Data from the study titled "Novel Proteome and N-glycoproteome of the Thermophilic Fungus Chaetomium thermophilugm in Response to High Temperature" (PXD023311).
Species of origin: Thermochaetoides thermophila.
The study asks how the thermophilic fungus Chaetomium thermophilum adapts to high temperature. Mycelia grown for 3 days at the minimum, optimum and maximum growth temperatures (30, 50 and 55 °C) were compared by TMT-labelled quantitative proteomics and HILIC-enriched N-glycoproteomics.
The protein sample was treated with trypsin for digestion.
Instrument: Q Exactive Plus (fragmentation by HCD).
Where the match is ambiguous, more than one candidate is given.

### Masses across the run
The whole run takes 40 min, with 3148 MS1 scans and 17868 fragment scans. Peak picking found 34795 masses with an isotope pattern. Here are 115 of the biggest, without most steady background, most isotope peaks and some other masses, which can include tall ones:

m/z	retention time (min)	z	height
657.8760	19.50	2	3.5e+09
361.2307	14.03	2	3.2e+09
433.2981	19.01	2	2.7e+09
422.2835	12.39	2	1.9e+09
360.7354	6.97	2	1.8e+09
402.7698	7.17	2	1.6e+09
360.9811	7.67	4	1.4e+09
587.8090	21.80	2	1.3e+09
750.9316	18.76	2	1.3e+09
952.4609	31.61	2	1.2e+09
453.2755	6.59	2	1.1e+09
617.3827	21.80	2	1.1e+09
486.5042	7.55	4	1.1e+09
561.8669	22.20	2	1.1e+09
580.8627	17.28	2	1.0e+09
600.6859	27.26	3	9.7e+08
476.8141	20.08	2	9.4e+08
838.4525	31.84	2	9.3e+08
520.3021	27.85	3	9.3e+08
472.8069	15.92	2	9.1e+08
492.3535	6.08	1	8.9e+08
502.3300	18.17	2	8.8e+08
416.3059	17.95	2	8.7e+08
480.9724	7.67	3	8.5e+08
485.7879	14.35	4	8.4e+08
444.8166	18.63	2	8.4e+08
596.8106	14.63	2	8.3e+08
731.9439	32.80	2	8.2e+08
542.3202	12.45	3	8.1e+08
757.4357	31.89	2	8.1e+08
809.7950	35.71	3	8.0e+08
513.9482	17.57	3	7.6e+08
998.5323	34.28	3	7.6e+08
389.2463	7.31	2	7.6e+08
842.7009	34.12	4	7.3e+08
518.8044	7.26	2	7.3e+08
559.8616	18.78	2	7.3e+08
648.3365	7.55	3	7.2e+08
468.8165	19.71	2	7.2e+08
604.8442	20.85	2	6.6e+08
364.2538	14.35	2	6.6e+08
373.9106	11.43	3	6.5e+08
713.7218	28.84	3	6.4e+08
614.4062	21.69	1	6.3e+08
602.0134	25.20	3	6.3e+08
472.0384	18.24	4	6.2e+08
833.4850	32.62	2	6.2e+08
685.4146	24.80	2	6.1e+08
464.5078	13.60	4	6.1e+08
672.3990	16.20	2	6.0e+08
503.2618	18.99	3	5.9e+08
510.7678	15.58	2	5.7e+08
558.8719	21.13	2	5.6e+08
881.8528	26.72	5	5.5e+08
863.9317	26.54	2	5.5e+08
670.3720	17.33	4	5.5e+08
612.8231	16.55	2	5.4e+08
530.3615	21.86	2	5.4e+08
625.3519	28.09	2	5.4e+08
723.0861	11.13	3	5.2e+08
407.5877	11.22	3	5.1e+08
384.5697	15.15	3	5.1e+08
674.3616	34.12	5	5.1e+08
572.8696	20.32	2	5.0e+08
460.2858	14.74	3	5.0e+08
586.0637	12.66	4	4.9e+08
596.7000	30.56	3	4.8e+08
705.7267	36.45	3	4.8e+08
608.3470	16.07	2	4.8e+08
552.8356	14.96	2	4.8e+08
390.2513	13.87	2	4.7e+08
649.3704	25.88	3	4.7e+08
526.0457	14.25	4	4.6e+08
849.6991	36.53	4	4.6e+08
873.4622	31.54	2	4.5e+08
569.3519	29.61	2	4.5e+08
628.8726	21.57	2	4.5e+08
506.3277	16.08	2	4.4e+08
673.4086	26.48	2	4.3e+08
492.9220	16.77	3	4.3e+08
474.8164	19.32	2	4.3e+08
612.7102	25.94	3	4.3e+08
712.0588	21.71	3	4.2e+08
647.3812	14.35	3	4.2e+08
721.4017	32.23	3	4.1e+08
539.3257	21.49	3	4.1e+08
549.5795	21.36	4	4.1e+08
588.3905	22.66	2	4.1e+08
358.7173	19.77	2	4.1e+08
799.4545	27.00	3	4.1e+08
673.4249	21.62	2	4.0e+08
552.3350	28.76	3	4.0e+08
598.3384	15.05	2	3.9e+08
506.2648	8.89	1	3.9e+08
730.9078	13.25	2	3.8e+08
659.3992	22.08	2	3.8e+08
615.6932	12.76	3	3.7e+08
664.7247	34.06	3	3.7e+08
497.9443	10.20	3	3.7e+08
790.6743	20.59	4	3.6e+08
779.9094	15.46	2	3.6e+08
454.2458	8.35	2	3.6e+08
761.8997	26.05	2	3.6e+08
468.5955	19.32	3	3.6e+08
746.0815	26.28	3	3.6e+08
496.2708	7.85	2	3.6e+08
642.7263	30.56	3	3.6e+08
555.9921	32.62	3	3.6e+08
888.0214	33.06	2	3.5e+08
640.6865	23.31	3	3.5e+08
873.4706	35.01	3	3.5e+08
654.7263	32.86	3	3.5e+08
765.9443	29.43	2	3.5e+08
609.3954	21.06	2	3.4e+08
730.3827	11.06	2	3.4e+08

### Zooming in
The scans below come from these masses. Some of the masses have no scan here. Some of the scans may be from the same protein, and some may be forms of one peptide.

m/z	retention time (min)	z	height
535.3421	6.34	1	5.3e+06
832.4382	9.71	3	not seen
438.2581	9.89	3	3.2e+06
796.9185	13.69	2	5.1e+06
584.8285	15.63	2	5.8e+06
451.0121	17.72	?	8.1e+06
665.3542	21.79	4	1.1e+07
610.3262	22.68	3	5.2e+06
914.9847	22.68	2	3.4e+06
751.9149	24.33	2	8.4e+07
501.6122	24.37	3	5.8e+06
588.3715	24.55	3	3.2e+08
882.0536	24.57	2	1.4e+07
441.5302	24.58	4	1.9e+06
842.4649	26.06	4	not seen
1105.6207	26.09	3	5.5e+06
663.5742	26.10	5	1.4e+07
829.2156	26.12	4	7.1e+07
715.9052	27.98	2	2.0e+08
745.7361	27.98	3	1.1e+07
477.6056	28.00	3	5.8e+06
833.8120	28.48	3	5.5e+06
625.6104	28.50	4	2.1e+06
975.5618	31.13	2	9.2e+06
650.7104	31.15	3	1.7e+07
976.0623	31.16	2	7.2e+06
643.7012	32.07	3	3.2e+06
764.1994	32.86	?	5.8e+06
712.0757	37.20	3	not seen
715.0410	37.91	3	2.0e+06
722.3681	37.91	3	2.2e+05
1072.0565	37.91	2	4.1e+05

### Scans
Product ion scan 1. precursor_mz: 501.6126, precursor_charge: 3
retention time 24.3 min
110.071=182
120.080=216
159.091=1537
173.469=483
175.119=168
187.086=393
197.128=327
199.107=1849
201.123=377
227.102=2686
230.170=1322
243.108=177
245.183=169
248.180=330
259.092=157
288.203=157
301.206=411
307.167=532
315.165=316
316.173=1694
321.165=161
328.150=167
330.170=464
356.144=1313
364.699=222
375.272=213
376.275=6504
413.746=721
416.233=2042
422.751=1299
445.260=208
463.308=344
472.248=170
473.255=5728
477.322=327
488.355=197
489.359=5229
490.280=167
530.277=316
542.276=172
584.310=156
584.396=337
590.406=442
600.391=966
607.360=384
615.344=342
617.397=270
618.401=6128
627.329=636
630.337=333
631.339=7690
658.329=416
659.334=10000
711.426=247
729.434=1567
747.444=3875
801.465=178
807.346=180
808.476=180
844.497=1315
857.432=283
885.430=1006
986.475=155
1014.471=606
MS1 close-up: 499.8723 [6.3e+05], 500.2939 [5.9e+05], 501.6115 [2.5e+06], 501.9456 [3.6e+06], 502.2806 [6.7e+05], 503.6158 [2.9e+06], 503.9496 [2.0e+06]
Peptide: [TMT6plex]-AN[Deamidated]GWPEELK[TMT6plex]
Confidence in the match: 99%
From: Aconitate hydratase, mitochondrial (CTHT_0048840, G0SB45, Chaetomium thermophilum)
Assigned peaks: {"immonium W": 159.091, "int PE-CO": 199.107, "int PE": 227.102, "intact tag": 230.170, "y2++": 245.183, "int EE": 259.092, "b1": 301.206, "int PEE": 356.144, "y1": 376.275, "y5-H2O++": 413.746, "b2": 416.233, "y5++": 422.751, "a3": 445.260, "b3": 473.255, "y2": 489.359, "y3-H2O": 600.391, "y3": 618.401, "a4": 631.339, "b4": 659.334, "y4-H2O": 729.434, "y4": 747.444, "y5": 844.497, "a6": 857.432, "b6": 885.430, "a7": 986.475, "b7": 1014.471}

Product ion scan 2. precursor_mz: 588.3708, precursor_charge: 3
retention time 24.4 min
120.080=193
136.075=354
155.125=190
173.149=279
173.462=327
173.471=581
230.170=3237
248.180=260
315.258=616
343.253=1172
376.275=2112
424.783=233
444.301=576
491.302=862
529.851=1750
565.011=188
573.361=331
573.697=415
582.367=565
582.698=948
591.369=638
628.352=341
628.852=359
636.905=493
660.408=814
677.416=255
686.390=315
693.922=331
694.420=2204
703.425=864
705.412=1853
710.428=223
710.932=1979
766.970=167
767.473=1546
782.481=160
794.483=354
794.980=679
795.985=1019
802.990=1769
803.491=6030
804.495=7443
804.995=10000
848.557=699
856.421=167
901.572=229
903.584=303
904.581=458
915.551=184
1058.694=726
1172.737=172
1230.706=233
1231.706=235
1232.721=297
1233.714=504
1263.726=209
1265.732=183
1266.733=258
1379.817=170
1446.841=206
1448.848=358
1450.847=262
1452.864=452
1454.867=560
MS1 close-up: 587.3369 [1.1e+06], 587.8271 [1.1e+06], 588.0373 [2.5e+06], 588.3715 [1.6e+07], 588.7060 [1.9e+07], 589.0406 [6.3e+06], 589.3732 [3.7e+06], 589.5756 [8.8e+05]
Peptide: [TMT6plex]-LTFNPLK[TMT6plex]DK[TMT6plex]
Confidence in the match: 99%
From: Aconitate hydratase, mitochondrial (CTHT_0048840, G0SB45, Chaetomium thermophilum)
Assigned peaks: {"immonium F": 120.080, "intact tag": 230.170, "a1": 315.258, "b1": 343.253, "y1": 376.275, "y3++": 424.783, "b2": 444.301, "y2": 491.302, "y5++": 529.851, "b3-H2O": 573.361, "precursor-H2O+++": 582.367, "precursor-NH3+++": 582.698, "b3": 591.369, "b7++": 636.905, "y7++": 660.408, "a4": 677.416, "b8++": 694.420, "b4": 705.412, "y8++": 710.932, "y3": 848.557, "b6": 915.551, "y5": 1058.694, "y6": 1172.737}

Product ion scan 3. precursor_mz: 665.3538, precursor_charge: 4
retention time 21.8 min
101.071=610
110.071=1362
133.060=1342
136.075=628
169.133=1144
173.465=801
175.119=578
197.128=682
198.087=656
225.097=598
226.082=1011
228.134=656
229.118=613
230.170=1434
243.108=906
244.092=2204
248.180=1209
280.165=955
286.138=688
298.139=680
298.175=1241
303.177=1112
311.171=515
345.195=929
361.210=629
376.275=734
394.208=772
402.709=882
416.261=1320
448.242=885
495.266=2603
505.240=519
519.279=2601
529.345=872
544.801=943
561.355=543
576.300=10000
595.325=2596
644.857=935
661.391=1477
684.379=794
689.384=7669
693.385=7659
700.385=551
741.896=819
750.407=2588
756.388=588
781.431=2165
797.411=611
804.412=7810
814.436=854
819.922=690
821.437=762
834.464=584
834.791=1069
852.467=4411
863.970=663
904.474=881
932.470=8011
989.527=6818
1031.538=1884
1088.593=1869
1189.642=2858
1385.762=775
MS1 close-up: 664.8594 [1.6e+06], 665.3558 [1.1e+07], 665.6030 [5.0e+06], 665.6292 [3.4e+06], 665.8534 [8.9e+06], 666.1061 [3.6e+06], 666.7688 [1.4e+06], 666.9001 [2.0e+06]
Peptide: [TMT6plex]-MSAGLDQVQNPVTVHADHLIAGR
Confidence in the match: 99%
From: Aconitate hydratase, mitochondrial (CTHT_0048840, G0SB45, Chaetomium thermophilum)
Assigned peaks: {"immonium Q": 101.071, "immonium H": 110.071, "int PV-CO": 169.133, "y1": 175.119, "int PV": 197.128, "int QV": 228.134, "int LD": 229.118, "intact tag": 230.170, "int QN": 243.108, "int DQ": 244.092, "int PVT-H2O": 280.165, "int GLD": 286.138, "int PVT": 298.175, "y3": 303.177, "int NPV": 311.171, "b1": 361.210, "y4": 416.261, "b2": 448.242, "y9++": 495.266, "b3": 519.279, "y5": 529.345, "y10++": 544.801, "b4": 576.300, "y11++": 595.325, "y12++": 644.857, "a5": 661.391, "y13-H2O++": 684.379, "b5": 689.384, "y13++": 693.385, "y14-NH3++": 741.896, "y14++": 750.407, "y7": 781.431, "b6": 804.412, "y15++": 814.436, "y8-H2O": 834.464, "y8": 852.467, "y16++": 863.970, "a7": 904.474, "b7": 932.470, "y9": 989.527, "b8": 1031.538, "y10": 1088.593, "y11": 1189.642, "y13": 1385.762}

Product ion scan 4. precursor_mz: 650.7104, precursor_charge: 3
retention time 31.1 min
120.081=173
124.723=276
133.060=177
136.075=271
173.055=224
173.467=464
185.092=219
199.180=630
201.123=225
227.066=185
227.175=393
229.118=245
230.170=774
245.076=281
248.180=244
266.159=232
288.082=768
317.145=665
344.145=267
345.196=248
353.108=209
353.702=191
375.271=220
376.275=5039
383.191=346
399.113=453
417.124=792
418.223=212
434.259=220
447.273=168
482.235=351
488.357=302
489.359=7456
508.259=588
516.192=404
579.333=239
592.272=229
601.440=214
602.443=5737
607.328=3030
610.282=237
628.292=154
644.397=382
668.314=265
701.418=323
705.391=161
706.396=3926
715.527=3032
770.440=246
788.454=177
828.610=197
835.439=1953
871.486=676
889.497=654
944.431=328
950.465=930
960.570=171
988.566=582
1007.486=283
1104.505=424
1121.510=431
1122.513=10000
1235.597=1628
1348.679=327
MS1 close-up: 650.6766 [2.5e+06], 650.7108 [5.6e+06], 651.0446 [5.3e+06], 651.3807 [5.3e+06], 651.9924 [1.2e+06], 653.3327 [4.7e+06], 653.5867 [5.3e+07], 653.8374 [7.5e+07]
Peptide: [TMT6plex]-DYVVEDGDILLIK[TMT6plex]
Confidence in the match: 99%
From: Obg-like ATPase 1 (CTHT_0053310, G0SDX2, Chaetomium thermophilum)
Assigned peaks: {"immonium Y": 136.075, "int DG": 173.055, "int IL-CO": 199.180, "int VE-CO": 201.123, "int ED-H2O": 227.066, "int IL": 227.175, "int VE": 229.118, "intact tag": 230.170, "int ED": 245.076, "int DGD": 288.082, "int VED": 344.145, "b1": 345.196, "y1": 376.275, "int EDGD": 417.124, "y2": 489.359, "b2": 508.259, "a3": 579.333, "y3": 602.443, "b3": 607.328, "b4": 706.396, "y4": 715.527, "y5": 828.610, "b5": 835.439, "b6": 950.465, "b7": 1007.486, "b8-H2O": 1104.505, "b8": 1122.513, "b9": 1235.597, "b10": 1348.679}

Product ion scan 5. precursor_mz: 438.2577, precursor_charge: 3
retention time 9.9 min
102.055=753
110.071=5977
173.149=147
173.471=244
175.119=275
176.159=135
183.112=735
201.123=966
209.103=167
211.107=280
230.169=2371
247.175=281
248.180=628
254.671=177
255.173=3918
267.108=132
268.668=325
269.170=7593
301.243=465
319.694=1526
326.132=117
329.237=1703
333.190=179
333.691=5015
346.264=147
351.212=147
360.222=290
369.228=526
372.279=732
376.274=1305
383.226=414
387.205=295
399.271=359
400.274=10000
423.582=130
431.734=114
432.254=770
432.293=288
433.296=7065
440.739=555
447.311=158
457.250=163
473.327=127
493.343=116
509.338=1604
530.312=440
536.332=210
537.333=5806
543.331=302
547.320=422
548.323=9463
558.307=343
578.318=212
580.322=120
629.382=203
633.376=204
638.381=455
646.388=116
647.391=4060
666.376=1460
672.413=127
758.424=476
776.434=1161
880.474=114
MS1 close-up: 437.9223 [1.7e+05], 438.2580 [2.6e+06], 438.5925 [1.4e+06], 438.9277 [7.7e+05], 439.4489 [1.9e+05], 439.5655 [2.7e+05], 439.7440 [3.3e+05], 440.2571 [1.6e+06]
Peptide: [TMT6plex]-VAHEVDGK[TMT6plex]
Confidence in the match: 99%
From: Carnitine O-acetyltransferase, mitochondrial (CTHT_0034140, G0S646, Chaetomium thermophilum)
Assigned peaks: {"immonium E": 102.055, "immonium H": 110.071, "int AH": 209.103, "intact tag": 230.169, "int HE": 267.108, "b3++": 269.170, "a1": 301.243, "b1": 329.237, "b4++": 333.691, "a2": 372.279, "y1": 376.274, "b5++": 383.226, "b2": 400.274, "b6-H2O++": 431.734, "precursor-H2O+++": 432.254, "y2": 433.296, "b6++": 440.739, "y6++": 457.250, "a3": 509.338, "y3-H2O": 530.312, "b3": 537.333, "y3": 548.323, "y4-H2O": 629.382, "a4": 638.381, "y4": 647.391, "b4": 666.376, "y5-H2O": 758.424, "y5": 776.434, "b6": 880.474}

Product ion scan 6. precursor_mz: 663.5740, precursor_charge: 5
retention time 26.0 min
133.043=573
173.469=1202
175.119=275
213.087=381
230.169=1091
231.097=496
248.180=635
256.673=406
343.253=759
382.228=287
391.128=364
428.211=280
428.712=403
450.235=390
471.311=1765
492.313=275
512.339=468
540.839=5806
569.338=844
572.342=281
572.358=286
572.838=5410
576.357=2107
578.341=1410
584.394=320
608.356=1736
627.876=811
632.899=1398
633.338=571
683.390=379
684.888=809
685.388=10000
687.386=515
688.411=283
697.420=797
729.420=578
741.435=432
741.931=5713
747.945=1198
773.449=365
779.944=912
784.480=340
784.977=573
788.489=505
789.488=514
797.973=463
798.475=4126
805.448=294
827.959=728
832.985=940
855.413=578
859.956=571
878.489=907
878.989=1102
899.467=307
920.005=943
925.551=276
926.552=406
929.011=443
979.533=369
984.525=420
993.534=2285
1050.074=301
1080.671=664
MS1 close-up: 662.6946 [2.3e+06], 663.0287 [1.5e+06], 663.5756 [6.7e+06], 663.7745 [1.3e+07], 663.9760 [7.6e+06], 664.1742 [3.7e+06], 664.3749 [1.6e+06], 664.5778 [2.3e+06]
Peptide: [TMT6plex]-IQPDDK[TMT6plex]VDILC[Carbamidomethyl]TELAPGK[TMT6plex]PITM[Oxidation]R
Confidence in the match: 99%
From: Aconitate hydratase, mitochondrial (CTHT_0048840, G0SB45, Chaetomium thermophilum)
Assigned peaks: {"immonium C(cam)": 133.043, "y1": 175.119, "int PD": 213.087, "intact tag": 230.169, "int TE": 231.097, "b1": 343.253, "y8+++": 382.228, "int C[Carbamidomethyl]TE": 391.128, "b2": 471.311, "int PGK[TMT6plex]": 512.339, "y8-CH4SO++": 540.839, "b6-H2O++": 569.338, "int DK[TMT6plex]V": 572.358, "y8++": 572.838, "y9-CH4SO++": 576.357, "b6++": 578.341, "y9++": 608.356, "b7++": 627.876, "y5": 633.338, "b4": 683.390, "b8++": 685.388, "int DDK[TMT6plex]V": 687.386, "y11-CH4SO++": 697.420, "y11++": 729.420, "b9++": 741.931, "y12-CH4SO++": 747.945, "y12++": 779.944, "b10++": 798.475, "y13-CH4SO++": 827.959, "y13++": 859.956, "b11++": 878.489, "b11++ 13C": 878.989, "int PDDK[TMT6plex]VD": 899.467, "b12-H2O++": 920.005, "b12++": 929.011, "b13-H2O++": 984.525, "b13++": 993.534, "b14++": 1050.074, "y8-CH4SO": 1080.671}

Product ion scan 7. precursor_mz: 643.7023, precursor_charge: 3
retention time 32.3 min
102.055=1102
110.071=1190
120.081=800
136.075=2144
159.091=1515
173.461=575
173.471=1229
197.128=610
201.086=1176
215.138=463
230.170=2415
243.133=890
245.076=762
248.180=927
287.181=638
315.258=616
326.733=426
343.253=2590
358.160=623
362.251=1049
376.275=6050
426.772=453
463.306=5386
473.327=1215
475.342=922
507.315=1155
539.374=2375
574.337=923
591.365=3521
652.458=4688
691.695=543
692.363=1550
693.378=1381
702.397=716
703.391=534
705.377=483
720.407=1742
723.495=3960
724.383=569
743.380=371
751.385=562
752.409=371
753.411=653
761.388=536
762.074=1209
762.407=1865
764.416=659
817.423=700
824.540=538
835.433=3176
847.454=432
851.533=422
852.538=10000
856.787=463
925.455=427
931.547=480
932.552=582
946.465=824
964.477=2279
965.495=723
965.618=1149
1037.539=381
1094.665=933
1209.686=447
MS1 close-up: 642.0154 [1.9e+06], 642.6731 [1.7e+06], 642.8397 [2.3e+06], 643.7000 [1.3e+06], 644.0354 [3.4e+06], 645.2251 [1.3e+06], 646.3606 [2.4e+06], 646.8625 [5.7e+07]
Peptide: [TMT6plex]-IPVLAEIEDEQSK[TMT6plex]
Confidence in the match: 99%
From: Uncharacterized protein (CTHT_0011520, G0S0W9, Chaetomium thermophilum)
Assigned peaks: {"immonium E": 102.055, "int PV": 197.128, "int AE": 201.086, "int EI-CO": 215.138, "intact tag": 230.170, "int EI": 243.133, "int ED": 245.076, "y3-H2O++": 287.181, "a1": 315.258, "b1": 343.253, "int IED": 358.160, "y1": 376.275, "y2": 463.306, "b3": 539.374, "y3-NH3": 574.337, "y3": 591.365, "b4": 652.458, "y4-H2O": 702.397, "y4": 720.407, "b5": 723.495, "y5-H2O": 817.423, "a6": 824.540, "y5": 835.433, "b6": 852.538, "y6-H2O": 946.465, "y6": 964.477, "b7": 965.618, "b8": 1094.665, "b9": 1209.686}

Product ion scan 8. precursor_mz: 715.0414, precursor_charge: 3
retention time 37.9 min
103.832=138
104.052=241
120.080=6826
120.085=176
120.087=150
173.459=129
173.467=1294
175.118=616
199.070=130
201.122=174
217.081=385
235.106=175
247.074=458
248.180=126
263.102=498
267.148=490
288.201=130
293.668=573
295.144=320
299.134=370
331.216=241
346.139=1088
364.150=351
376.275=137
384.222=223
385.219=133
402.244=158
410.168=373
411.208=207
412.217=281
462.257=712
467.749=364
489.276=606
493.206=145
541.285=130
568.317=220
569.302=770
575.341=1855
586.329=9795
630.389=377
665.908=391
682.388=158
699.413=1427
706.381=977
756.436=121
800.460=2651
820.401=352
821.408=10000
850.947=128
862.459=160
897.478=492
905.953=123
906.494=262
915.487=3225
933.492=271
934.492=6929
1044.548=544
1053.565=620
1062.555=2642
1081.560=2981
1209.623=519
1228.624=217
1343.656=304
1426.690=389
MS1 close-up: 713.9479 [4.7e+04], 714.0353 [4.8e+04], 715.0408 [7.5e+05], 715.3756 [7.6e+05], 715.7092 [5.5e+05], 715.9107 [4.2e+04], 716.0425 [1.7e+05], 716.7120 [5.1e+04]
Peptide: [TMT6plex]-TMLMDLFFDTLPSNIR
Confidence in the match: 99%
From: Uncharacterized protein (CTHT_0036110, G0S7A0, Chaetomium thermophilum)
Assigned peaks: {"immonium M": 104.052, "immonium F": 120.080, "y1": 175.118, "int DT-H2O": 199.070, "int DT": 217.081, "int FD-CO": 235.106, "int MD": 247.074, "int FD": 263.102, "int FF-CO": 267.148, "y2": 288.201, "y5++": 293.668, "int FF": 295.144, "int PSN": 299.134, "b1": 331.216, "int FDT-H2O": 346.139, "int FDT": 364.150, "y3-NH3": 385.219, "y3": 402.244, "int FFD": 410.168, "int LPSN": 412.217, "b2": 462.257, "y4": 489.276, "y5-H2O": 568.317, "y5-NH3": 569.302, "b3": 575.341, "y5": 586.329, "y6-NH3": 682.388, "y6": 699.413, "b4": 706.381, "y7": 800.460, "b5": 821.408, "y8-H2O": 897.478, "a6": 906.494, "y8": 915.487, "b6": 934.492, "y9-H2O": 1044.548, "a7": 1053.565, "y9": 1062.555, "b7": 1081.560, "y10": 1209.623, "b8": 1228.624, "b9": 1343.656, "b10-H2O": 1426.690}

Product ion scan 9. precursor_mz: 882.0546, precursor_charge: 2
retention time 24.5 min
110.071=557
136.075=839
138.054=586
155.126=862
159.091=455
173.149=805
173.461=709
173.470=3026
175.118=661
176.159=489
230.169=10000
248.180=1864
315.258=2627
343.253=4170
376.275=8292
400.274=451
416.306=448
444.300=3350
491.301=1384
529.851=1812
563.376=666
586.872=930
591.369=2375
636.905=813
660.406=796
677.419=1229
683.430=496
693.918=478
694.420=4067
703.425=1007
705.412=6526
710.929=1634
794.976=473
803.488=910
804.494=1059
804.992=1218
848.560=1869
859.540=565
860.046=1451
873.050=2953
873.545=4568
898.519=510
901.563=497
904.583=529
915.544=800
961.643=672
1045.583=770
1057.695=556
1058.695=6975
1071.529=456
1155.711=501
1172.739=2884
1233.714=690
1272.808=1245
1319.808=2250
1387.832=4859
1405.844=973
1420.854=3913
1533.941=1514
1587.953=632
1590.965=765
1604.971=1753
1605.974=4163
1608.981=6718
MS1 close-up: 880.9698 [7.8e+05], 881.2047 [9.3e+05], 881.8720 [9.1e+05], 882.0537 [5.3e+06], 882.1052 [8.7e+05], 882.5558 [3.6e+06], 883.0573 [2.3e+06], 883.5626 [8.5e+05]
The same neutral mass as scan 2, in a different charge state and at about the same time. Recurring here: that scan's y1, y2, y3, y5, y5++, y6, y7++ and y8++.
Peptide: [TMT6plex]-LTFNPLK[TMT6plex]DK[TMT6plex]
Confidence in the match: 99%
From: Aconitate hydratase, mitochondrial (CTHT_0048840, G0SB45, Chaetomium thermophilum)
Assigned peaks: {"intact tag": 230.169, "a1": 315.258, "b1": 343.253, "y1": 376.275, "a2": 416.306, "b2": 444.300, "y2": 491.301, "y5++": 529.851, "a3": 563.376, "y6++": 586.872, "b3": 591.369, "b7++": 636.905, "y7++": 660.406, "a4": 677.419, "int PLK[TMT6plex]D": 683.430, "b8++": 694.420, "b4": 705.412, "y8++": 710.929, "y3": 848.560, "precursor-H2O++": 873.050, "precursor-NH3++": 873.545, "b6-NH3": 898.519, "b6": 915.544, "y4": 961.643, "y5": 1058.695, "y6-NH3": 1155.711, "y6": 1172.739, "b7": 1272.808, "y7": 1319.808, "b8": 1387.832, "y8": 1420.854}

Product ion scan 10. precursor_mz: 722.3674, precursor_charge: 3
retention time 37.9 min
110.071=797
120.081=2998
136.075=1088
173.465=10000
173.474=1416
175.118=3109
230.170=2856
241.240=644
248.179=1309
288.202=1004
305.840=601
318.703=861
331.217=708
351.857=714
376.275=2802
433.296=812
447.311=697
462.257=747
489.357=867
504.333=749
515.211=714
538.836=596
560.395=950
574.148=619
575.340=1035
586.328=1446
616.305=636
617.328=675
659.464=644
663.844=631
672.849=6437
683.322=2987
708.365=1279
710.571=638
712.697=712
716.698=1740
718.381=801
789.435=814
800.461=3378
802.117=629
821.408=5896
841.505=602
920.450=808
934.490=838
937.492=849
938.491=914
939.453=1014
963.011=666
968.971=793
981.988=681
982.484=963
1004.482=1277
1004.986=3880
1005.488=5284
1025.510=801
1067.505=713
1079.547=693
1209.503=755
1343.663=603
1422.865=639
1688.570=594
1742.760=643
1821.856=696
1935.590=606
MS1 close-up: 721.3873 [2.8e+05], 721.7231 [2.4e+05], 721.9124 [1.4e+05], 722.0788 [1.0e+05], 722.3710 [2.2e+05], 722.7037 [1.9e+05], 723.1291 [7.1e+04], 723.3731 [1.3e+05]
Compared with scan 8, the neutral mass is about 21.98 Da heavier. Recurring here: that scan's b2, b3, b5, b6, y1, y2, y5 and y7.
Peptide: [TMT6plex]-TMLMDLFFDTLPSNIR, carrying a sodium ion in place of a proton (+21.982 Da) at an undetermined site
Confidence in the match: 90%
From: Uncharacterized protein (CTHT_0036110, G0S7A0, Chaetomium thermophilum)
Assigned peaks: {"immonium F": 120.081, "y1": 175.118, "intact tag": 230.170, "y2": 288.202, "b1": 331.217, "b2": 462.257, "b3": 575.340, "y5": 586.328, "y10++": 616.305, "y11-H2O++": 663.844, "y11++": 672.849, "precursor-NH3+++": 716.698, "y7": 800.461, "b5": 821.408, "y8-NH3": 920.450, "b6": 934.490, "y9-NH3": 1067.505}

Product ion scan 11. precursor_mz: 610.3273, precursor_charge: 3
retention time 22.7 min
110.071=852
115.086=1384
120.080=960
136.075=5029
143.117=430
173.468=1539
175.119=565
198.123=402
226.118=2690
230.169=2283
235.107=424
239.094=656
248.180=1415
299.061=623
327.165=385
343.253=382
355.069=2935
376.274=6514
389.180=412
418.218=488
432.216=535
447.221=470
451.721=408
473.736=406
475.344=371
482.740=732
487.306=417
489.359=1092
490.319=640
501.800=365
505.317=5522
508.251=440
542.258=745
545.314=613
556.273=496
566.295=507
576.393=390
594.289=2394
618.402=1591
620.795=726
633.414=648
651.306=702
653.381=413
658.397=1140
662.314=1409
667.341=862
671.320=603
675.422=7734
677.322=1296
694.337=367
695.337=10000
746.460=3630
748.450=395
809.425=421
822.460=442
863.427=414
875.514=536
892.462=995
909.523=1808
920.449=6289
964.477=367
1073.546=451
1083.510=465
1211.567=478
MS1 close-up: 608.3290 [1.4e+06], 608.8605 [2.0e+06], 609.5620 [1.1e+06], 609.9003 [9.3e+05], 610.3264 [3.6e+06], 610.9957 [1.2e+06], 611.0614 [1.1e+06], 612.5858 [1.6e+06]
Peptide: [TMT6plex]-C[Carbamidomethyl]GFTPQYAGLEK[TMT6plex]
Confidence in the match: 99%
From: Glutathione peroxidase (CTHT_0029180, G0S830, Chaetomium thermophilum)
Assigned peaks: {"immonium F": 120.080, "immonium Y": 136.075, "int PQ-CO": 198.123, "int PQ": 226.118, "intact tag": 230.169, "int YA": 235.107, "int TPQ": 327.165, "y1": 376.274, "int PQY": 389.180, "b2": 447.221, "y2-H2O": 487.306, "y2": 505.317, "a3": 566.295, "b3": 594.289, "y3": 618.402, "y4-NH3": 658.397, "a4": 667.341, "y4": 675.422, "b4-H2O": 677.322, "b4": 695.337, "y5": 746.460, "y6": 909.523, "b6": 920.449, "b7": 1083.510, "b9": 1211.567}

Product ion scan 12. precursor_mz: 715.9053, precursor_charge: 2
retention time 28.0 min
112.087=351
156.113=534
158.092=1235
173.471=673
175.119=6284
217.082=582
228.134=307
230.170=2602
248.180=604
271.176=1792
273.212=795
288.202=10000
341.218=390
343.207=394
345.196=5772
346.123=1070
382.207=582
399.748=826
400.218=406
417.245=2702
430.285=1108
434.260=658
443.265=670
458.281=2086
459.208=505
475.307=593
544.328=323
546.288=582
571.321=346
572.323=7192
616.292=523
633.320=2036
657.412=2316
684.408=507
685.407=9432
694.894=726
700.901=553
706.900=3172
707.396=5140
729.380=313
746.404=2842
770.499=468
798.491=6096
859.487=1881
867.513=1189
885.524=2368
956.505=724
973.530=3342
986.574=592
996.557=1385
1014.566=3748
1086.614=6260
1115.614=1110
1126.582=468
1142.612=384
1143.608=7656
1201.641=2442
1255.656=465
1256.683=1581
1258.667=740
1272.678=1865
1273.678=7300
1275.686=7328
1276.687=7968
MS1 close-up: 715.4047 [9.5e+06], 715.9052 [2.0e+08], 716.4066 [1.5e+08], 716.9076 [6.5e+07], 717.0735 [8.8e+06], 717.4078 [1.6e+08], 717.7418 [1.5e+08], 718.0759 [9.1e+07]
Peptide: [TMT6plex]-DLNIISEELR
Confidence in the match: 99%
From: Obg-like ATPase 1 (CTHT_0053310, G0SDX2, Chaetomium thermophilum)
Assigned peaks: {"immonium R-NH3": 112.087, "y1-NH3": 158.092, "y1": 175.119, "int SE": 217.082, "int LN": 228.134, "intact tag": 230.170, "y2-NH3": 271.176, "y2": 288.202, "int LNI": 341.218, "b1": 345.196, "int SEE": 346.123, "y3-NH3": 400.218, "y3": 417.245, "a2": 430.285, "b2": 458.281, "int ISEE": 459.208, "a3": 544.328, "y4": 546.288, "b3": 572.323, "y5-NH3": 616.292, "y5": 633.320, "a4": 657.412, "b4": 685.407, "precursor-H2O++": 706.900, "precursor-NH3++": 707.396, "y6-NH3": 729.380, "y6": 746.404, "a5": 770.499, "b5": 798.491, "y7": 859.487, "b6-H2O": 867.513, "b6": 885.524, "y8-NH3": 956.505, "y8": 973.530, "a7": 986.574, "b7-H2O": 996.557, "b7": 1014.566, "y9": 1086.614, "a8": 1115.614, "b8-NH3": 1126.582, "b8": 1143.608, "b9": 1256.683}

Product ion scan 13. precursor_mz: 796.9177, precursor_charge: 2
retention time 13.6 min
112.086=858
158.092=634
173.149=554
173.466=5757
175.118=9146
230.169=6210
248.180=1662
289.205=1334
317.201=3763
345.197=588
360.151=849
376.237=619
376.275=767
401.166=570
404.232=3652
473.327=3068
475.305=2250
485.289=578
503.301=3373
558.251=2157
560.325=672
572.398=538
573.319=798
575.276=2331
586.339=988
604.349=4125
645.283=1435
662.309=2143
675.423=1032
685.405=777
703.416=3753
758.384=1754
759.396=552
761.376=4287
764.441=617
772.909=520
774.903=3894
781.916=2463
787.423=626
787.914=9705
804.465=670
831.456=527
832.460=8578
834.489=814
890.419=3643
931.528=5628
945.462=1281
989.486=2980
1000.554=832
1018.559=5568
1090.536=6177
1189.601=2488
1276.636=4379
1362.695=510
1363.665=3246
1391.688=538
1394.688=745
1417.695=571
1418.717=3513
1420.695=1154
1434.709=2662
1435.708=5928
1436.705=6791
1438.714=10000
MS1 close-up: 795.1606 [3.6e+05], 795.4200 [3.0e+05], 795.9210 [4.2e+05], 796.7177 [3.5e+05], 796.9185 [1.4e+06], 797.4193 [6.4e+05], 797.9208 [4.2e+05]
Peptide: [TMT6plex]-SSVTVQ[Deamidated]VSPTSDR
Confidence in the match: 99%
From: Aconitate hydratase, mitochondrial (CTHT_0048840, G0SB45, Chaetomium thermophilum)
Assigned peaks: {"immonium R-NH3": 112.086, "y1-NH3": 158.092, "y1": 175.118, "intact tag": 230.169, "a1": 289.205, "b1": 317.201, "y3-NH3": 360.151, "a2": 376.237, "int PTSD": 401.166, "b2": 404.232, "a3": 475.305, "b3-H2O": 485.289, "b3": 503.301, "y5-NH3": 558.251, "y5": 575.276, "b4-H2O": 586.339, "b4": 604.349, "y6-NH3": 645.283, "y6": 662.309, "a5": 675.423, "b5-H2O": 685.405, "b5": 703.416, "y7": 761.376, "precursor-H2O++": 787.914, "a6": 804.465, "b6": 832.460, "y8": 890.419, "b7": 931.528, "y9": 989.486, "b8-H2O": 1000.554, "b8": 1018.559, "y10": 1090.536, "y11": 1189.601, "y12": 1276.636, "b12": 1418.717}

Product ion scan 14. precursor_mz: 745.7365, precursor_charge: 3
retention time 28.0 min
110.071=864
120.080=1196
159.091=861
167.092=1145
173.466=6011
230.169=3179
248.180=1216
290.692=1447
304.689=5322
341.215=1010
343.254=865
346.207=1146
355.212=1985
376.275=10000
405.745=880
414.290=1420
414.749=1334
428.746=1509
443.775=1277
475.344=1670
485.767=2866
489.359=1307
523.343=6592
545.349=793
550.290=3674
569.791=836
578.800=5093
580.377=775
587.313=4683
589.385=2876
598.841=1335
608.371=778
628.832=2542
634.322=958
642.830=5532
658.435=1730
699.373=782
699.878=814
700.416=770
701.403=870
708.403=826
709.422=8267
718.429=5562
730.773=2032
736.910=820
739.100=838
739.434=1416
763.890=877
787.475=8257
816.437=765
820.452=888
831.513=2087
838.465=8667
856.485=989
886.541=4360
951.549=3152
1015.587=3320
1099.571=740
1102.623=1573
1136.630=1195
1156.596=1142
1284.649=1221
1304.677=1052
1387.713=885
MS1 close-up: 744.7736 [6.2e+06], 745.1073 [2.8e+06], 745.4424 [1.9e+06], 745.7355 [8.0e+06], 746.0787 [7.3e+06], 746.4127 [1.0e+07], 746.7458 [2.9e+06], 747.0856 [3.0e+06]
Peptide: [TMT6plex]-LAH[Carbamidomethyl]TFNEGQIEWFK[TMT6plex]
Confidence in the match: 90%
From: Aconitate hydratase, mitochondrial (CTHT_0048840, G0SB45, Chaetomium thermophilum)
Assigned peaks: {"immonium H": 110.071, "immonium F": 120.080, "immonium W": 159.091, "intact tag": 230.169, "b3++": 304.689, "b1": 343.254, "b4-H2O++": 346.207, "b4++": 355.212, "y1": 376.275, "b2": 414.290, "b5++": 428.746, "b6++": 485.767, "y2": 523.343, "b7++": 550.290, "b8-H2O++": 569.791, "b8++": 578.800, "a3": 580.377, "b3": 608.371, "b9-NH3++": 634.322, "b9++": 642.830, "b10++": 699.373, "b10++ 13C": 699.878, "b4": 709.422, "b11++": 763.890, "y4-H2O": 820.452, "y4": 838.465, "b5": 856.485, "y5": 951.549, "b7": 1099.571, "y7": 1136.630, "b8": 1156.596, "b9": 1284.649}

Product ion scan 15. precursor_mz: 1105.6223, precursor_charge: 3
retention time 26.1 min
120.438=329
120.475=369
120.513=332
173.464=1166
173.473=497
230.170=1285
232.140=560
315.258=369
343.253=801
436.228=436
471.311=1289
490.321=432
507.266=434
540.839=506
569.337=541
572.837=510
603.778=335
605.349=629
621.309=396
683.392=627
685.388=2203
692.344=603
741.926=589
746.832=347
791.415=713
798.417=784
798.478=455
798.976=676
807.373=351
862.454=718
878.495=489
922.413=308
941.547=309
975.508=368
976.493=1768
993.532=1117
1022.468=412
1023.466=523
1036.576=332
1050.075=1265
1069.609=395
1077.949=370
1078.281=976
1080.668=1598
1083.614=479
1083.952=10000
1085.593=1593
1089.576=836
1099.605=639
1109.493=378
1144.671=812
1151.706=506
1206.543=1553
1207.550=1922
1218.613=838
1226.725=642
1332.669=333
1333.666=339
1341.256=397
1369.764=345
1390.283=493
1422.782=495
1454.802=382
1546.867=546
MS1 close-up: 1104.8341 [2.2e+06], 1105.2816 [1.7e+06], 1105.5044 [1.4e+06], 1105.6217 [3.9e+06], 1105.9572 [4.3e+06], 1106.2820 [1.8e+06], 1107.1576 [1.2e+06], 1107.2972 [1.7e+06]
Peptide: [TMT6plex]-IQPDDK[TMT6plex]VDILC[Carbamidomethyl]TELAPGK[TMT6plex]PITM[Oxidation]R picked at isotope +1
Confidence in the match: 98%
From: Aconitate hydratase, mitochondrial (CTHT_0048840, G0SB45, Chaetomium thermophilum)
Assigned peaks: {"intact tag": 230.170, "a1": 315.258, "b1": 343.253, "b2": 471.311, "y8-CH4SO++": 540.839, "b6-H2O++": 569.337, "y8++": 572.837, "b4": 683.392, "b8++": 685.388, "b9++": 741.926, "b5": 798.417, "b10++": 798.478, "b10++ 13C": 798.976, "b11++": 878.495, "b13++": 993.532, "b14++": 1050.075, "y8-CH4SO": 1080.668, "precursor-CH4SO+++": 1083.952, "b15++": 1085.593, "precursor-NH3+++": 1099.605, "y8": 1144.671, "y9-CH4SO": 1151.706, "b18++": 1341.256, "b8": 1369.764}

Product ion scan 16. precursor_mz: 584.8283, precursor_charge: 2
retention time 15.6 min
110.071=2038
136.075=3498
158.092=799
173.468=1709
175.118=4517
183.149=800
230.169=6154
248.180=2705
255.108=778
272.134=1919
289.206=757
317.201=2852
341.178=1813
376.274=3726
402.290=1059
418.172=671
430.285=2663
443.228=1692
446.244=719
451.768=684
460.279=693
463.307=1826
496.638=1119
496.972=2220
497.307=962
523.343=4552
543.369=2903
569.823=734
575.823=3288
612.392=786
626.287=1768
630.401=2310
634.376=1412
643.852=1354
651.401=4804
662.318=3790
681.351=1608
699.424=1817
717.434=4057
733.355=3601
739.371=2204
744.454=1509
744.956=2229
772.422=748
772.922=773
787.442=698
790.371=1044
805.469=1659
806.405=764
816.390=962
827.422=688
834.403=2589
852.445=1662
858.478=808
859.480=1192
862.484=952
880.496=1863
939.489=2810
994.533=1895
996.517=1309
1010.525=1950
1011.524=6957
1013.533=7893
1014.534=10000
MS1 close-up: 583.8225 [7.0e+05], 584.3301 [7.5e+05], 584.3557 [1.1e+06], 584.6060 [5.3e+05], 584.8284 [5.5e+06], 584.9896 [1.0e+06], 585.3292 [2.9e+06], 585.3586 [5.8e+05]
Peptide: [TMT6plex]-SIISSYNR
Confidence in the match: 99%
From: Aconitate hydratase, mitochondrial (CTHT_0048840, G0SB45, Chaetomium thermophilum)
Assigned peaks: {"immonium Y": 136.075, "y1-NH3": 158.092, "y1": 175.118, "intact tag": 230.169, "y2-NH3": 272.134, "a1": 289.206, "b1": 317.201, "a2": 402.290, "b2": 430.285, "b3": 543.369, "precursor-H2O++": 575.823, "b4-H2O": 612.392, "y5": 626.287, "b4": 630.401, "b5-H2O": 699.424, "b5": 717.434, "y6": 739.371, "b6-H2O": 862.484, "b6": 880.496, "b7": 994.533}

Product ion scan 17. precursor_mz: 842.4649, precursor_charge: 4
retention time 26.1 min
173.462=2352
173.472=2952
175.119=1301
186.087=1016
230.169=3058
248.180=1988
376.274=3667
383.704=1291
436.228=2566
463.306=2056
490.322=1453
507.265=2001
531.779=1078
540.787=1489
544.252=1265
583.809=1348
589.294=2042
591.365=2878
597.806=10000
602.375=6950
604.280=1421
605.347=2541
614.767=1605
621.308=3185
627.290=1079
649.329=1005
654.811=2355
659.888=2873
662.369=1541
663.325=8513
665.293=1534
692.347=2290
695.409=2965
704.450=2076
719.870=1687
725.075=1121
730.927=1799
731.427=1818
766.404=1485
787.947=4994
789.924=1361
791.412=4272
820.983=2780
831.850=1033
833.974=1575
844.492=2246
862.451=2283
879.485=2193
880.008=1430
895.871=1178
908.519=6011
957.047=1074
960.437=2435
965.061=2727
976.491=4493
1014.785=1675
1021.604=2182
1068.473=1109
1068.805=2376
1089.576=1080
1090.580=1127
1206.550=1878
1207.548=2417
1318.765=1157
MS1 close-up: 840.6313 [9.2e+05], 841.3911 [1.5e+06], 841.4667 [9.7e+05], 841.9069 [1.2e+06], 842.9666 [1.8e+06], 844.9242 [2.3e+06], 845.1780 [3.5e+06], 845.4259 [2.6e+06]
Peptide: [TMT6plex]-GHLDNISNNMLIGAINAAN[Deamidated]GEANK[TMT6plex]VK[TMT6plex]
Confidence in the match: 98%
From: Aconitate hydratase, mitochondrial (CTHT_0048840, G0SB45, Chaetomium thermophilum)
Assigned peaks: {"int NA": 186.087, "intact tag": 230.169, "y1": 376.274, "b5++": 383.704, "b8-H2O++": 531.779, "b8++": 540.787, "b9-NH3++": 589.294, "b9++": 597.806, "y7++": 602.375, "b10-NH3++": 654.811, "y8++": 659.888, "b10++": 663.325, "y9++": 695.409, "b11++": 719.870, "y17+++": 725.075, "y10++": 730.927, "y10++ 13C": 731.427, "b5": 766.404, "y11++": 787.947, "y12++": 844.492, "b6-NH3": 862.451, "b6": 879.485, "y13++": 880.008, "y14++": 908.519, "y15++": 965.061, "y16++": 1021.604, "y8": 1318.765}

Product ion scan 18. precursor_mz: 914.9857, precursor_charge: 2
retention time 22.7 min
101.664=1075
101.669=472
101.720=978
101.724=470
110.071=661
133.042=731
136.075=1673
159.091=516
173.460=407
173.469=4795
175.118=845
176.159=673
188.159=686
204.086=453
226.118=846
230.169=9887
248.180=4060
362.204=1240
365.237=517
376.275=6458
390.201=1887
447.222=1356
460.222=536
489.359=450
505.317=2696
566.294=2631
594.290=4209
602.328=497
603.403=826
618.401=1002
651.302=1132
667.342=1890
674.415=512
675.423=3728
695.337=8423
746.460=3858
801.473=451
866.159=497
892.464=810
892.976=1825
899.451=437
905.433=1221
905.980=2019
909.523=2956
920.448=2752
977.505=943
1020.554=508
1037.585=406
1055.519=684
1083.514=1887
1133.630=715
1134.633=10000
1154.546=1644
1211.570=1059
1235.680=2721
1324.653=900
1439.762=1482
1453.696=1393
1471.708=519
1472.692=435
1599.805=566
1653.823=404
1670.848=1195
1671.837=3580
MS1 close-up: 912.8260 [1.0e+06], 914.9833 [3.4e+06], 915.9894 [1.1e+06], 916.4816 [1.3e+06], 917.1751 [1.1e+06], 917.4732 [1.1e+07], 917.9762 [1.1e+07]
Same neutral mass as scan 11, at another charge and at about the same time. Recurring here: scan 11's b7, b9, y1, y2, y3, y4, y5 and y6.
Peptide: [TMT6plex]-C[Carbamidomethyl]GFTPQYAGLEK[TMT6plex]
Confidence in the match: 99%
From: Glutathione peroxidase (CTHT_0029180, G0S830, Chaetomium thermophilum)
Assigned peaks: {"immonium C(cam)": 133.042, "immonium Y": 136.075, "int PQ": 226.118, "intact tag": 230.169, "a1": 362.204, "y1": 376.275, "b1": 390.201, "b2": 447.222, "int PQYA": 460.222, "y2": 505.317, "a3": 566.294, "b3": 594.290, "y3": 618.401, "a4": 667.342, "y4": 675.423, "b4": 695.337, "y5": 746.460, "precursor-H2O++": 905.980, "y6": 909.523, "b6": 920.448, "y7-NH3": 1020.554, "y7": 1037.585, "a7": 1055.519, "b7": 1083.514, "y8": 1134.633, "b8": 1154.546, "b9": 1211.570, "y9": 1235.680, "b10": 1324.653, "y11": 1439.762, "b11": 1453.696}

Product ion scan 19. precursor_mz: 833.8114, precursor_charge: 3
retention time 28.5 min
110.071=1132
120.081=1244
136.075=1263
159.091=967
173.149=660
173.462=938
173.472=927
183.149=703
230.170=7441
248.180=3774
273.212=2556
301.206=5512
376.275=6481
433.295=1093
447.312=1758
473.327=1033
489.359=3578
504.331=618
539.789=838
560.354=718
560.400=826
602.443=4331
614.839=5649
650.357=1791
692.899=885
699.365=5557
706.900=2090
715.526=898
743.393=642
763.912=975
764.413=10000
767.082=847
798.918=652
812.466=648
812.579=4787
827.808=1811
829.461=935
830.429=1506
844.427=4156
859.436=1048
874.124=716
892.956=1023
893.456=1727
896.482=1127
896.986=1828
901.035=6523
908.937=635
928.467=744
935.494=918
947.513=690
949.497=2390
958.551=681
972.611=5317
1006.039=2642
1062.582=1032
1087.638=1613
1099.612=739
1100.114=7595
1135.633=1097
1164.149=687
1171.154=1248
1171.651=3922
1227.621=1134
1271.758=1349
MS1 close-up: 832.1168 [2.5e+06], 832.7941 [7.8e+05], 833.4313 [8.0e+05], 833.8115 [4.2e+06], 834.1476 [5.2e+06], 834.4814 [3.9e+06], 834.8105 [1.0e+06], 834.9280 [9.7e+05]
Peptide: [TMT6plex]-APWDGK[TMT6plex]DAIDC[Carbamidomethyl]PILIK[TMT6plex]
Confidence in the match: 99%
From: Aconitate hydratase, mitochondrial (CTHT_0048840, G0SB45, Chaetomium thermophilum)
Assigned peaks: {"immonium W": 159.091, "intact tag": 230.170, "a1": 273.212, "b1": 301.206, "y1": 376.275, "y2": 489.359, "y3": 602.443, "b7++": 614.839, "b8++": 650.357, "b4": 699.365, "b9++": 706.900, "y4": 715.526, "b10++": 764.413, "y5": 812.579, "precursor-H2O+++": 827.808, "b11++": 844.427, "b12++": 892.956, "b12++ 13C": 893.456, "y12++": 901.035, "int PWDGK[TMT6plex]D": 928.467, "b13++": 949.497, "y13++": 958.551, "y6": 972.611, "b14++": 1006.039, "b15++": 1062.582, "y7": 1087.638, "y15++": 1100.114, "y9": 1271.758}

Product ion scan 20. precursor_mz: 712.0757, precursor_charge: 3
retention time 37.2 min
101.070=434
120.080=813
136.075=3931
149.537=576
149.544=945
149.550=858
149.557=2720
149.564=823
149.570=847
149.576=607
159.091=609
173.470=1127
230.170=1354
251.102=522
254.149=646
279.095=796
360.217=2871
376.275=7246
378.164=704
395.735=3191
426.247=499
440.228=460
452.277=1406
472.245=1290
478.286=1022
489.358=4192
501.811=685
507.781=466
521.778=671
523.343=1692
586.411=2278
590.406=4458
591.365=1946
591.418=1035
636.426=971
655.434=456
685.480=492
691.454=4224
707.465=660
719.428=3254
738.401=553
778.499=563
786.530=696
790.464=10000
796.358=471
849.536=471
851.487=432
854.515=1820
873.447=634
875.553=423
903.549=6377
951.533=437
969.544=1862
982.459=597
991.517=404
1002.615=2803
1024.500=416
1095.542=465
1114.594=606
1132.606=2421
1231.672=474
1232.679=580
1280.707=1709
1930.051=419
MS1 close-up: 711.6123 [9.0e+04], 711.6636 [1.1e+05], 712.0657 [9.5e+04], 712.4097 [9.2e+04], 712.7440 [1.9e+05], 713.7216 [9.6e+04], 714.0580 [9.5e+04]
Peptide: [TMT6plex]-TFIQAIVYN[Deamidated]YTTLK[TMT6plex]
Confidence in the match: 99%
From: Obg-like ATPase 1 (CTHT_0053310, G0SDX2, Chaetomium thermophilum)
Assigned peaks: {"immonium Q": 101.070, "immonium F": 120.080, "immonium Y": 136.075, "intact tag": 230.170, "int YN[Deamidated]-CO": 251.102, "int YN[Deamidated]": 279.095, "y1": 376.275, "int VYN[Deamidated]": 378.164, "b2": 478.286, "y2": 489.358, "y3": 590.406, "b3": 591.365, "y4": 691.454, "b4": 719.428, "b5": 790.464, "y5": 854.515, "a6": 875.553, "b6": 903.549, "y6-H2O": 951.533, "y6": 969.544, "b7": 1002.615, "y7-H2O": 1114.594, "y7": 1132.606, "y8": 1231.672, "y8 13C": 1232.679, "b9": 1280.707}

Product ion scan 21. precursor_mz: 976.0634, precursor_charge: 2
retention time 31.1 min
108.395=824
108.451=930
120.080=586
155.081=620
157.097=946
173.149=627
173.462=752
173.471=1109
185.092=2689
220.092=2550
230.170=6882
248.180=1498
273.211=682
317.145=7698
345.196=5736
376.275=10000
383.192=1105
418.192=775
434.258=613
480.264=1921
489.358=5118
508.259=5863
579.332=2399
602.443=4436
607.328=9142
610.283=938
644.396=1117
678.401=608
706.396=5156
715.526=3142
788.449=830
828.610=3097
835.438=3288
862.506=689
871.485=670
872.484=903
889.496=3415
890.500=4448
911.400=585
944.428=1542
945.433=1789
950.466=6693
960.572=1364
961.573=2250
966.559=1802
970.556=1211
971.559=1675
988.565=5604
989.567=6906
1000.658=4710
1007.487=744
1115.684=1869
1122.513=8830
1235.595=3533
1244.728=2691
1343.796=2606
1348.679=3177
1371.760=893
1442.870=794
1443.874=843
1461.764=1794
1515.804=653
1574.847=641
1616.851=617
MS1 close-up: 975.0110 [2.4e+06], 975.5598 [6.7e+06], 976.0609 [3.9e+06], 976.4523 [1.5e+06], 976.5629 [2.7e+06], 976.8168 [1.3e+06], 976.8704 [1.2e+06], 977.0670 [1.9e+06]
Peptide: [TMT6plex]-DYVVEDGDILLIK[TMT6plex] picked at isotope +1
Confidence in the match: 99%
From: Obg-like ATPase 1 (CTHT_0053310, G0SDX2, Chaetomium thermophilum)
Assigned peaks: {"intact tag": 230.170, "b1": 345.196, "y1": 376.275, "a2": 480.264, "y2": 489.358, "b2": 508.259, "a3": 579.332, "y3": 602.443, "b3": 607.328, "a4": 678.401, "b4": 706.396, "y4": 715.526, "y5": 828.610, "b5": 835.438, "b6": 950.466, "precursor-H2O++": 966.559, "y7": 1000.658, "b7": 1007.487, "y8": 1115.684, "b8": 1122.513, "b9": 1235.595, "y9": 1244.728, "y10": 1343.796, "b10": 1348.679, "y11": 1442.870, "y11 13C": 1443.874, "b11": 1461.764, "b12": 1574.847}

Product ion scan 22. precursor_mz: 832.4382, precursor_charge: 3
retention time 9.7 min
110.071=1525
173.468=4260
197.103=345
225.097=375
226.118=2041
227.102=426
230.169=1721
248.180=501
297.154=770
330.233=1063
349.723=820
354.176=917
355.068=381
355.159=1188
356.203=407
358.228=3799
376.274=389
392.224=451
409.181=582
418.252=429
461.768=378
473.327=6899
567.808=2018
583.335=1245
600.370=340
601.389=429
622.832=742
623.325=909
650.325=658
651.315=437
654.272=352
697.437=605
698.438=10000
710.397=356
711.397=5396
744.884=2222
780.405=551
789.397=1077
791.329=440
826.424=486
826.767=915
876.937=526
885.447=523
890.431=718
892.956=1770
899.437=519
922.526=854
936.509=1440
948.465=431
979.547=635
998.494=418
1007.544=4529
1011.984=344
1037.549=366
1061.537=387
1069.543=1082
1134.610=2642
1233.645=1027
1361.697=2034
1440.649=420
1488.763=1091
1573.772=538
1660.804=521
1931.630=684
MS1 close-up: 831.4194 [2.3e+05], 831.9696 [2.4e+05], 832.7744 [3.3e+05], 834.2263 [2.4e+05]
Peptide: [TMT6plex]-QPQQPQAPEQPDSHPQPK[TMT6plex]
Confidence in the match: 99%
From: Uncharacterized protein (CTHT_0011520, G0S0W9, Chaetomium thermophilum)
Assigned peaks: {"immonium H": 110.071, "int SH-CO": 197.103, "int SH": 225.097, "int PQ": 226.118, "int PE": 227.102, "intact tag": 230.169, "int PQA": 297.154, "a1": 330.233, "y4++": 349.723, "int PQQ": 354.176, "int PEQ": 355.159, "b1": 358.228, "y1": 376.274, "y5++": 418.252, "y6++": 461.768, "y2": 473.327, "y8++": 567.808, "b3": 583.335, "y3": 601.389, "y9-H2O++": 622.832, "y9-NH3++": 623.325, "int PQQPQA": 650.325, "int PEQPDS": 654.272, "y4": 698.438, "b4": 711.397, "y11++": 744.884, "y12++": 780.405, "precursor-NH3+++": 826.767, "b14-H2O++": 890.431, "y14++": 892.956, "b14++": 899.437, "y6": 922.526, "b6": 936.509, "y15-NH3++": 948.465, "a7": 979.547, "b7": 1007.544, "b16++": 1011.984, "y7": 1037.549, "y17++": 1069.543, "y8": 1134.610, "b9": 1233.645, "b10": 1361.697, "y11": 1488.763, "b12": 1573.772, "b13": 1660.804}

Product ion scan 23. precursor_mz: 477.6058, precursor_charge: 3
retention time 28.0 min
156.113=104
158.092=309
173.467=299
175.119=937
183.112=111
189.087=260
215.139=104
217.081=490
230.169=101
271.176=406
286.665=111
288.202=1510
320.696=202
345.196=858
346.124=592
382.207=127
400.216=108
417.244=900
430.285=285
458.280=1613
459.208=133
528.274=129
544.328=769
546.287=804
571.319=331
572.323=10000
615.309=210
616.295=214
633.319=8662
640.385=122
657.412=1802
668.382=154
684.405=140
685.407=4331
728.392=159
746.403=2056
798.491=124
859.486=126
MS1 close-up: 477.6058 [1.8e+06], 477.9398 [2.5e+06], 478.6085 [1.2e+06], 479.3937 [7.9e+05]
The same neutral mass as scan 12, at another charge and at about the same time. Recurring here: that scan's b5, y1, y2, y3, y4, y5, y6 and y7.
Peptide: [TMT6plex]-DLNIISEELR
Confidence in the match: 99%
From: Obg-like ATPase 1 (CTHT_0053310, G0SDX2, Chaetomium thermophilum)
Assigned peaks: {"y1-NH3": 158.092, "y1": 175.119, "int SE-CO": 189.087, "int SE": 217.081, "intact tag": 230.169, "y2-NH3": 271.176, "y2": 288.202, "b1": 345.196, "int SEE": 346.124, "y3-NH3": 400.216, "y3": 417.244, "a2": 430.285, "b2": 458.280, "int ISEE": 459.208, "y4-H2O": 528.274, "a3": 544.328, "y4": 546.287, "b3": 572.323, "y5-H2O": 615.309, "y5-NH3": 616.295, "y5": 633.319, "a4": 657.412, "b4-NH3": 668.382, "b4": 685.407, "y6-H2O": 728.392, "y6": 746.403, "b5": 798.491, "y7": 859.486}

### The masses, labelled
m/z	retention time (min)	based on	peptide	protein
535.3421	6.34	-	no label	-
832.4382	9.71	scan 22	[TMT6plex]-QPQQPQAPEQPDSHPQPK[TMT6plex]	Uncharacterized protein (G0S0W9)
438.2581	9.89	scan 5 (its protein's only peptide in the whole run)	[TMT6plex]-VAHEVDGK[TMT6plex]	Carnitine O-acetyltransferase, mitochondrial (G0S646) (rests on one peptide)
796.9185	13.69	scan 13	[TMT6plex]-SSVTVQ[Deamidated]VSPTSDR	Aconitate hydratase, mitochondrial (G0SB45)
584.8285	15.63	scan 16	[TMT6plex]-SIISSYNR	Aconitate hydratase, mitochondrial (G0SB45)
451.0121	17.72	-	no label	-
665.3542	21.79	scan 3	[TMT6plex]-MSAGLDQVQNPVTVHADHLIAGR	Aconitate hydratase, mitochondrial (G0SB45)
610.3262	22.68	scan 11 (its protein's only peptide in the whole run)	[TMT6plex]-C[Carbamidomethyl]GFTPQYAGLEK[TMT6plex]	Glutathione peroxidase (G0S830) (rests on one peptide)
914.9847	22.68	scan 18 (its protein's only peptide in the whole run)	[TMT6plex]-C[Carbamidomethyl]GFTPQYAGLEK[TMT6plex]	Glutathione peroxidase (G0S830) (rests on one peptide)
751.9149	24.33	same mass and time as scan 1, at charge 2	[TMT6plex]-AN[Deamidated]GWPEELK[TMT6plex]	Aconitate hydratase, mitochondrial (G0SB45)
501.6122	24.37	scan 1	[TMT6plex]-AN[Deamidated]GWPEELK[TMT6plex]	Aconitate hydratase, mitochondrial (G0SB45)
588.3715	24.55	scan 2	[TMT6plex]-LTFNPLK[TMT6plex]DK[TMT6plex]	Aconitate hydratase, mitochondrial (G0SB45)
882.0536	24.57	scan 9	[TMT6plex]-LTFNPLK[TMT6plex]DK[TMT6plex]	Aconitate hydratase, mitochondrial (G0SB45)
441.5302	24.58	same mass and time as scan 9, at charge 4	[TMT6plex]-LTFNPLK[TMT6plex]DK[TMT6plex]	Aconitate hydratase, mitochondrial (G0SB45)
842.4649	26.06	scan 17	[TMT6plex]-GHLDNISNNMLIGAINAAN[Deamidated]GEANK[TMT6plex]VK[TMT6plex]	Aconitate hydratase, mitochondrial (G0SB45)
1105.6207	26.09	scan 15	[TMT6plex]-IQPDDK[TMT6plex]VDILC[Carbamidomethyl]TELAPGK[TMT6plex]PITM[Oxidation]R picked at isotope +1	Aconitate hydratase, mitochondrial (G0SB45)
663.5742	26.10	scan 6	[TMT6plex]-IQPDDK[TMT6plex]VDILC[Carbamidomethyl]TELAPGK[TMT6plex]PITM[Oxidation]R	Aconitate hydratase, mitochondrial (G0SB45)
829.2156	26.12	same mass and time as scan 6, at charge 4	[TMT6plex]-IQPDDK[TMT6plex]VDILC[Carbamidomethyl]TELAPGK[TMT6plex]PITM[Oxidation]R	Aconitate hydratase, mitochondrial (G0SB45)
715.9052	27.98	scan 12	[TMT6plex]-DLNIISEELR	Obg-like ATPase 1 (G0SDX2)
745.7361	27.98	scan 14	[TMT6plex]-LAH[Carbamidomethyl]TFNEGQIEWFK[TMT6plex]	Aconitate hydratase, mitochondrial (G0SB45)
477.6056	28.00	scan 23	[TMT6plex]-DLNIISEELR	Obg-like ATPase 1 (G0SDX2)
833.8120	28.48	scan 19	[TMT6plex]-APWDGK[TMT6plex]DAIDC[Carbamidomethyl]PILIK[TMT6plex]	Aconitate hydratase, mitochondrial (G0SB45)
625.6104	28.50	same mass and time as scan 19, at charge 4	[TMT6plex]-APWDGK[TMT6plex]DAIDC[Carbamidomethyl]PILIK[TMT6plex]	Aconitate hydratase, mitochondrial (G0SB45)
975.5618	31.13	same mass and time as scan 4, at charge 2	[TMT6plex]-DYVVEDGDILLIK[TMT6plex]	Obg-like ATPase 1 (G0SDX2)
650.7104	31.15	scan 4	[TMT6plex]-DYVVEDGDILLIK[TMT6plex]	Obg-like ATPase 1 (G0SDX2)
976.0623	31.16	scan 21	[TMT6plex]-DYVVEDGDILLIK[TMT6plex] picked at isotope +1	Obg-like ATPase 1 (G0SDX2)
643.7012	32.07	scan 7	[TMT6plex]-IPVLAEIEDEQSK[TMT6plex]	Uncharacterized protein (G0S0W9)
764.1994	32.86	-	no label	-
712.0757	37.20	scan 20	[TMT6plex]-TFIQAIVYN[Deamidated]YTTLK[TMT6plex]	Obg-like ATPase 1 (G0SDX2)
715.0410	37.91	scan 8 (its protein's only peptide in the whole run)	[TMT6plex]-TMLMDLFFDTLPSNIR	Uncharacterized protein (G0S7A0) (rests on one peptide)
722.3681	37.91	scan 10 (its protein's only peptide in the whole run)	[TMT6plex]-TMLMDLFFDTLPSNIR, carrying a sodium ion in place of a proton (+21.982 Da) at an undetermined site	Uncharacterized protein (G0S7A0) (rests on one peptide)
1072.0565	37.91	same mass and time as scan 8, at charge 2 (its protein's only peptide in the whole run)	[TMT6plex]-TMLMDLFFDTLPSNIR	Uncharacterized protein (G0S7A0) (rests on one peptide)

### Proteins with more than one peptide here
- Scans 1, 2, 3, 6, 9, 13, 14, 15, 16, 17 and 19: 9 peptides of Aconitate hydratase, mitochondrial (CTHT_0048840, G0SB45, Chaetomium thermophilum). These scans cover residues 117-139, 354-362, 451-458, 489-497, 536-548, 556-571, 592-617, 702-724 and 737-750 of its 764 residues.
- Scans 4, 12, 20, 21 and 23: 3 peptides of Obg-like ATPase 1 (CTHT_0053310, G0SDX2, Chaetomium thermophilum). These scans cover residues 281-290, 480-493 and 513-525 of its 594 residues.
- Scans 7 and 22: 2 peptides of Uncharacterized protein (CTHT_0011520, G0S0W9, Chaetomium thermophilum). These scans cover residues 683-700 and 1944-1956 of its 1990 residues.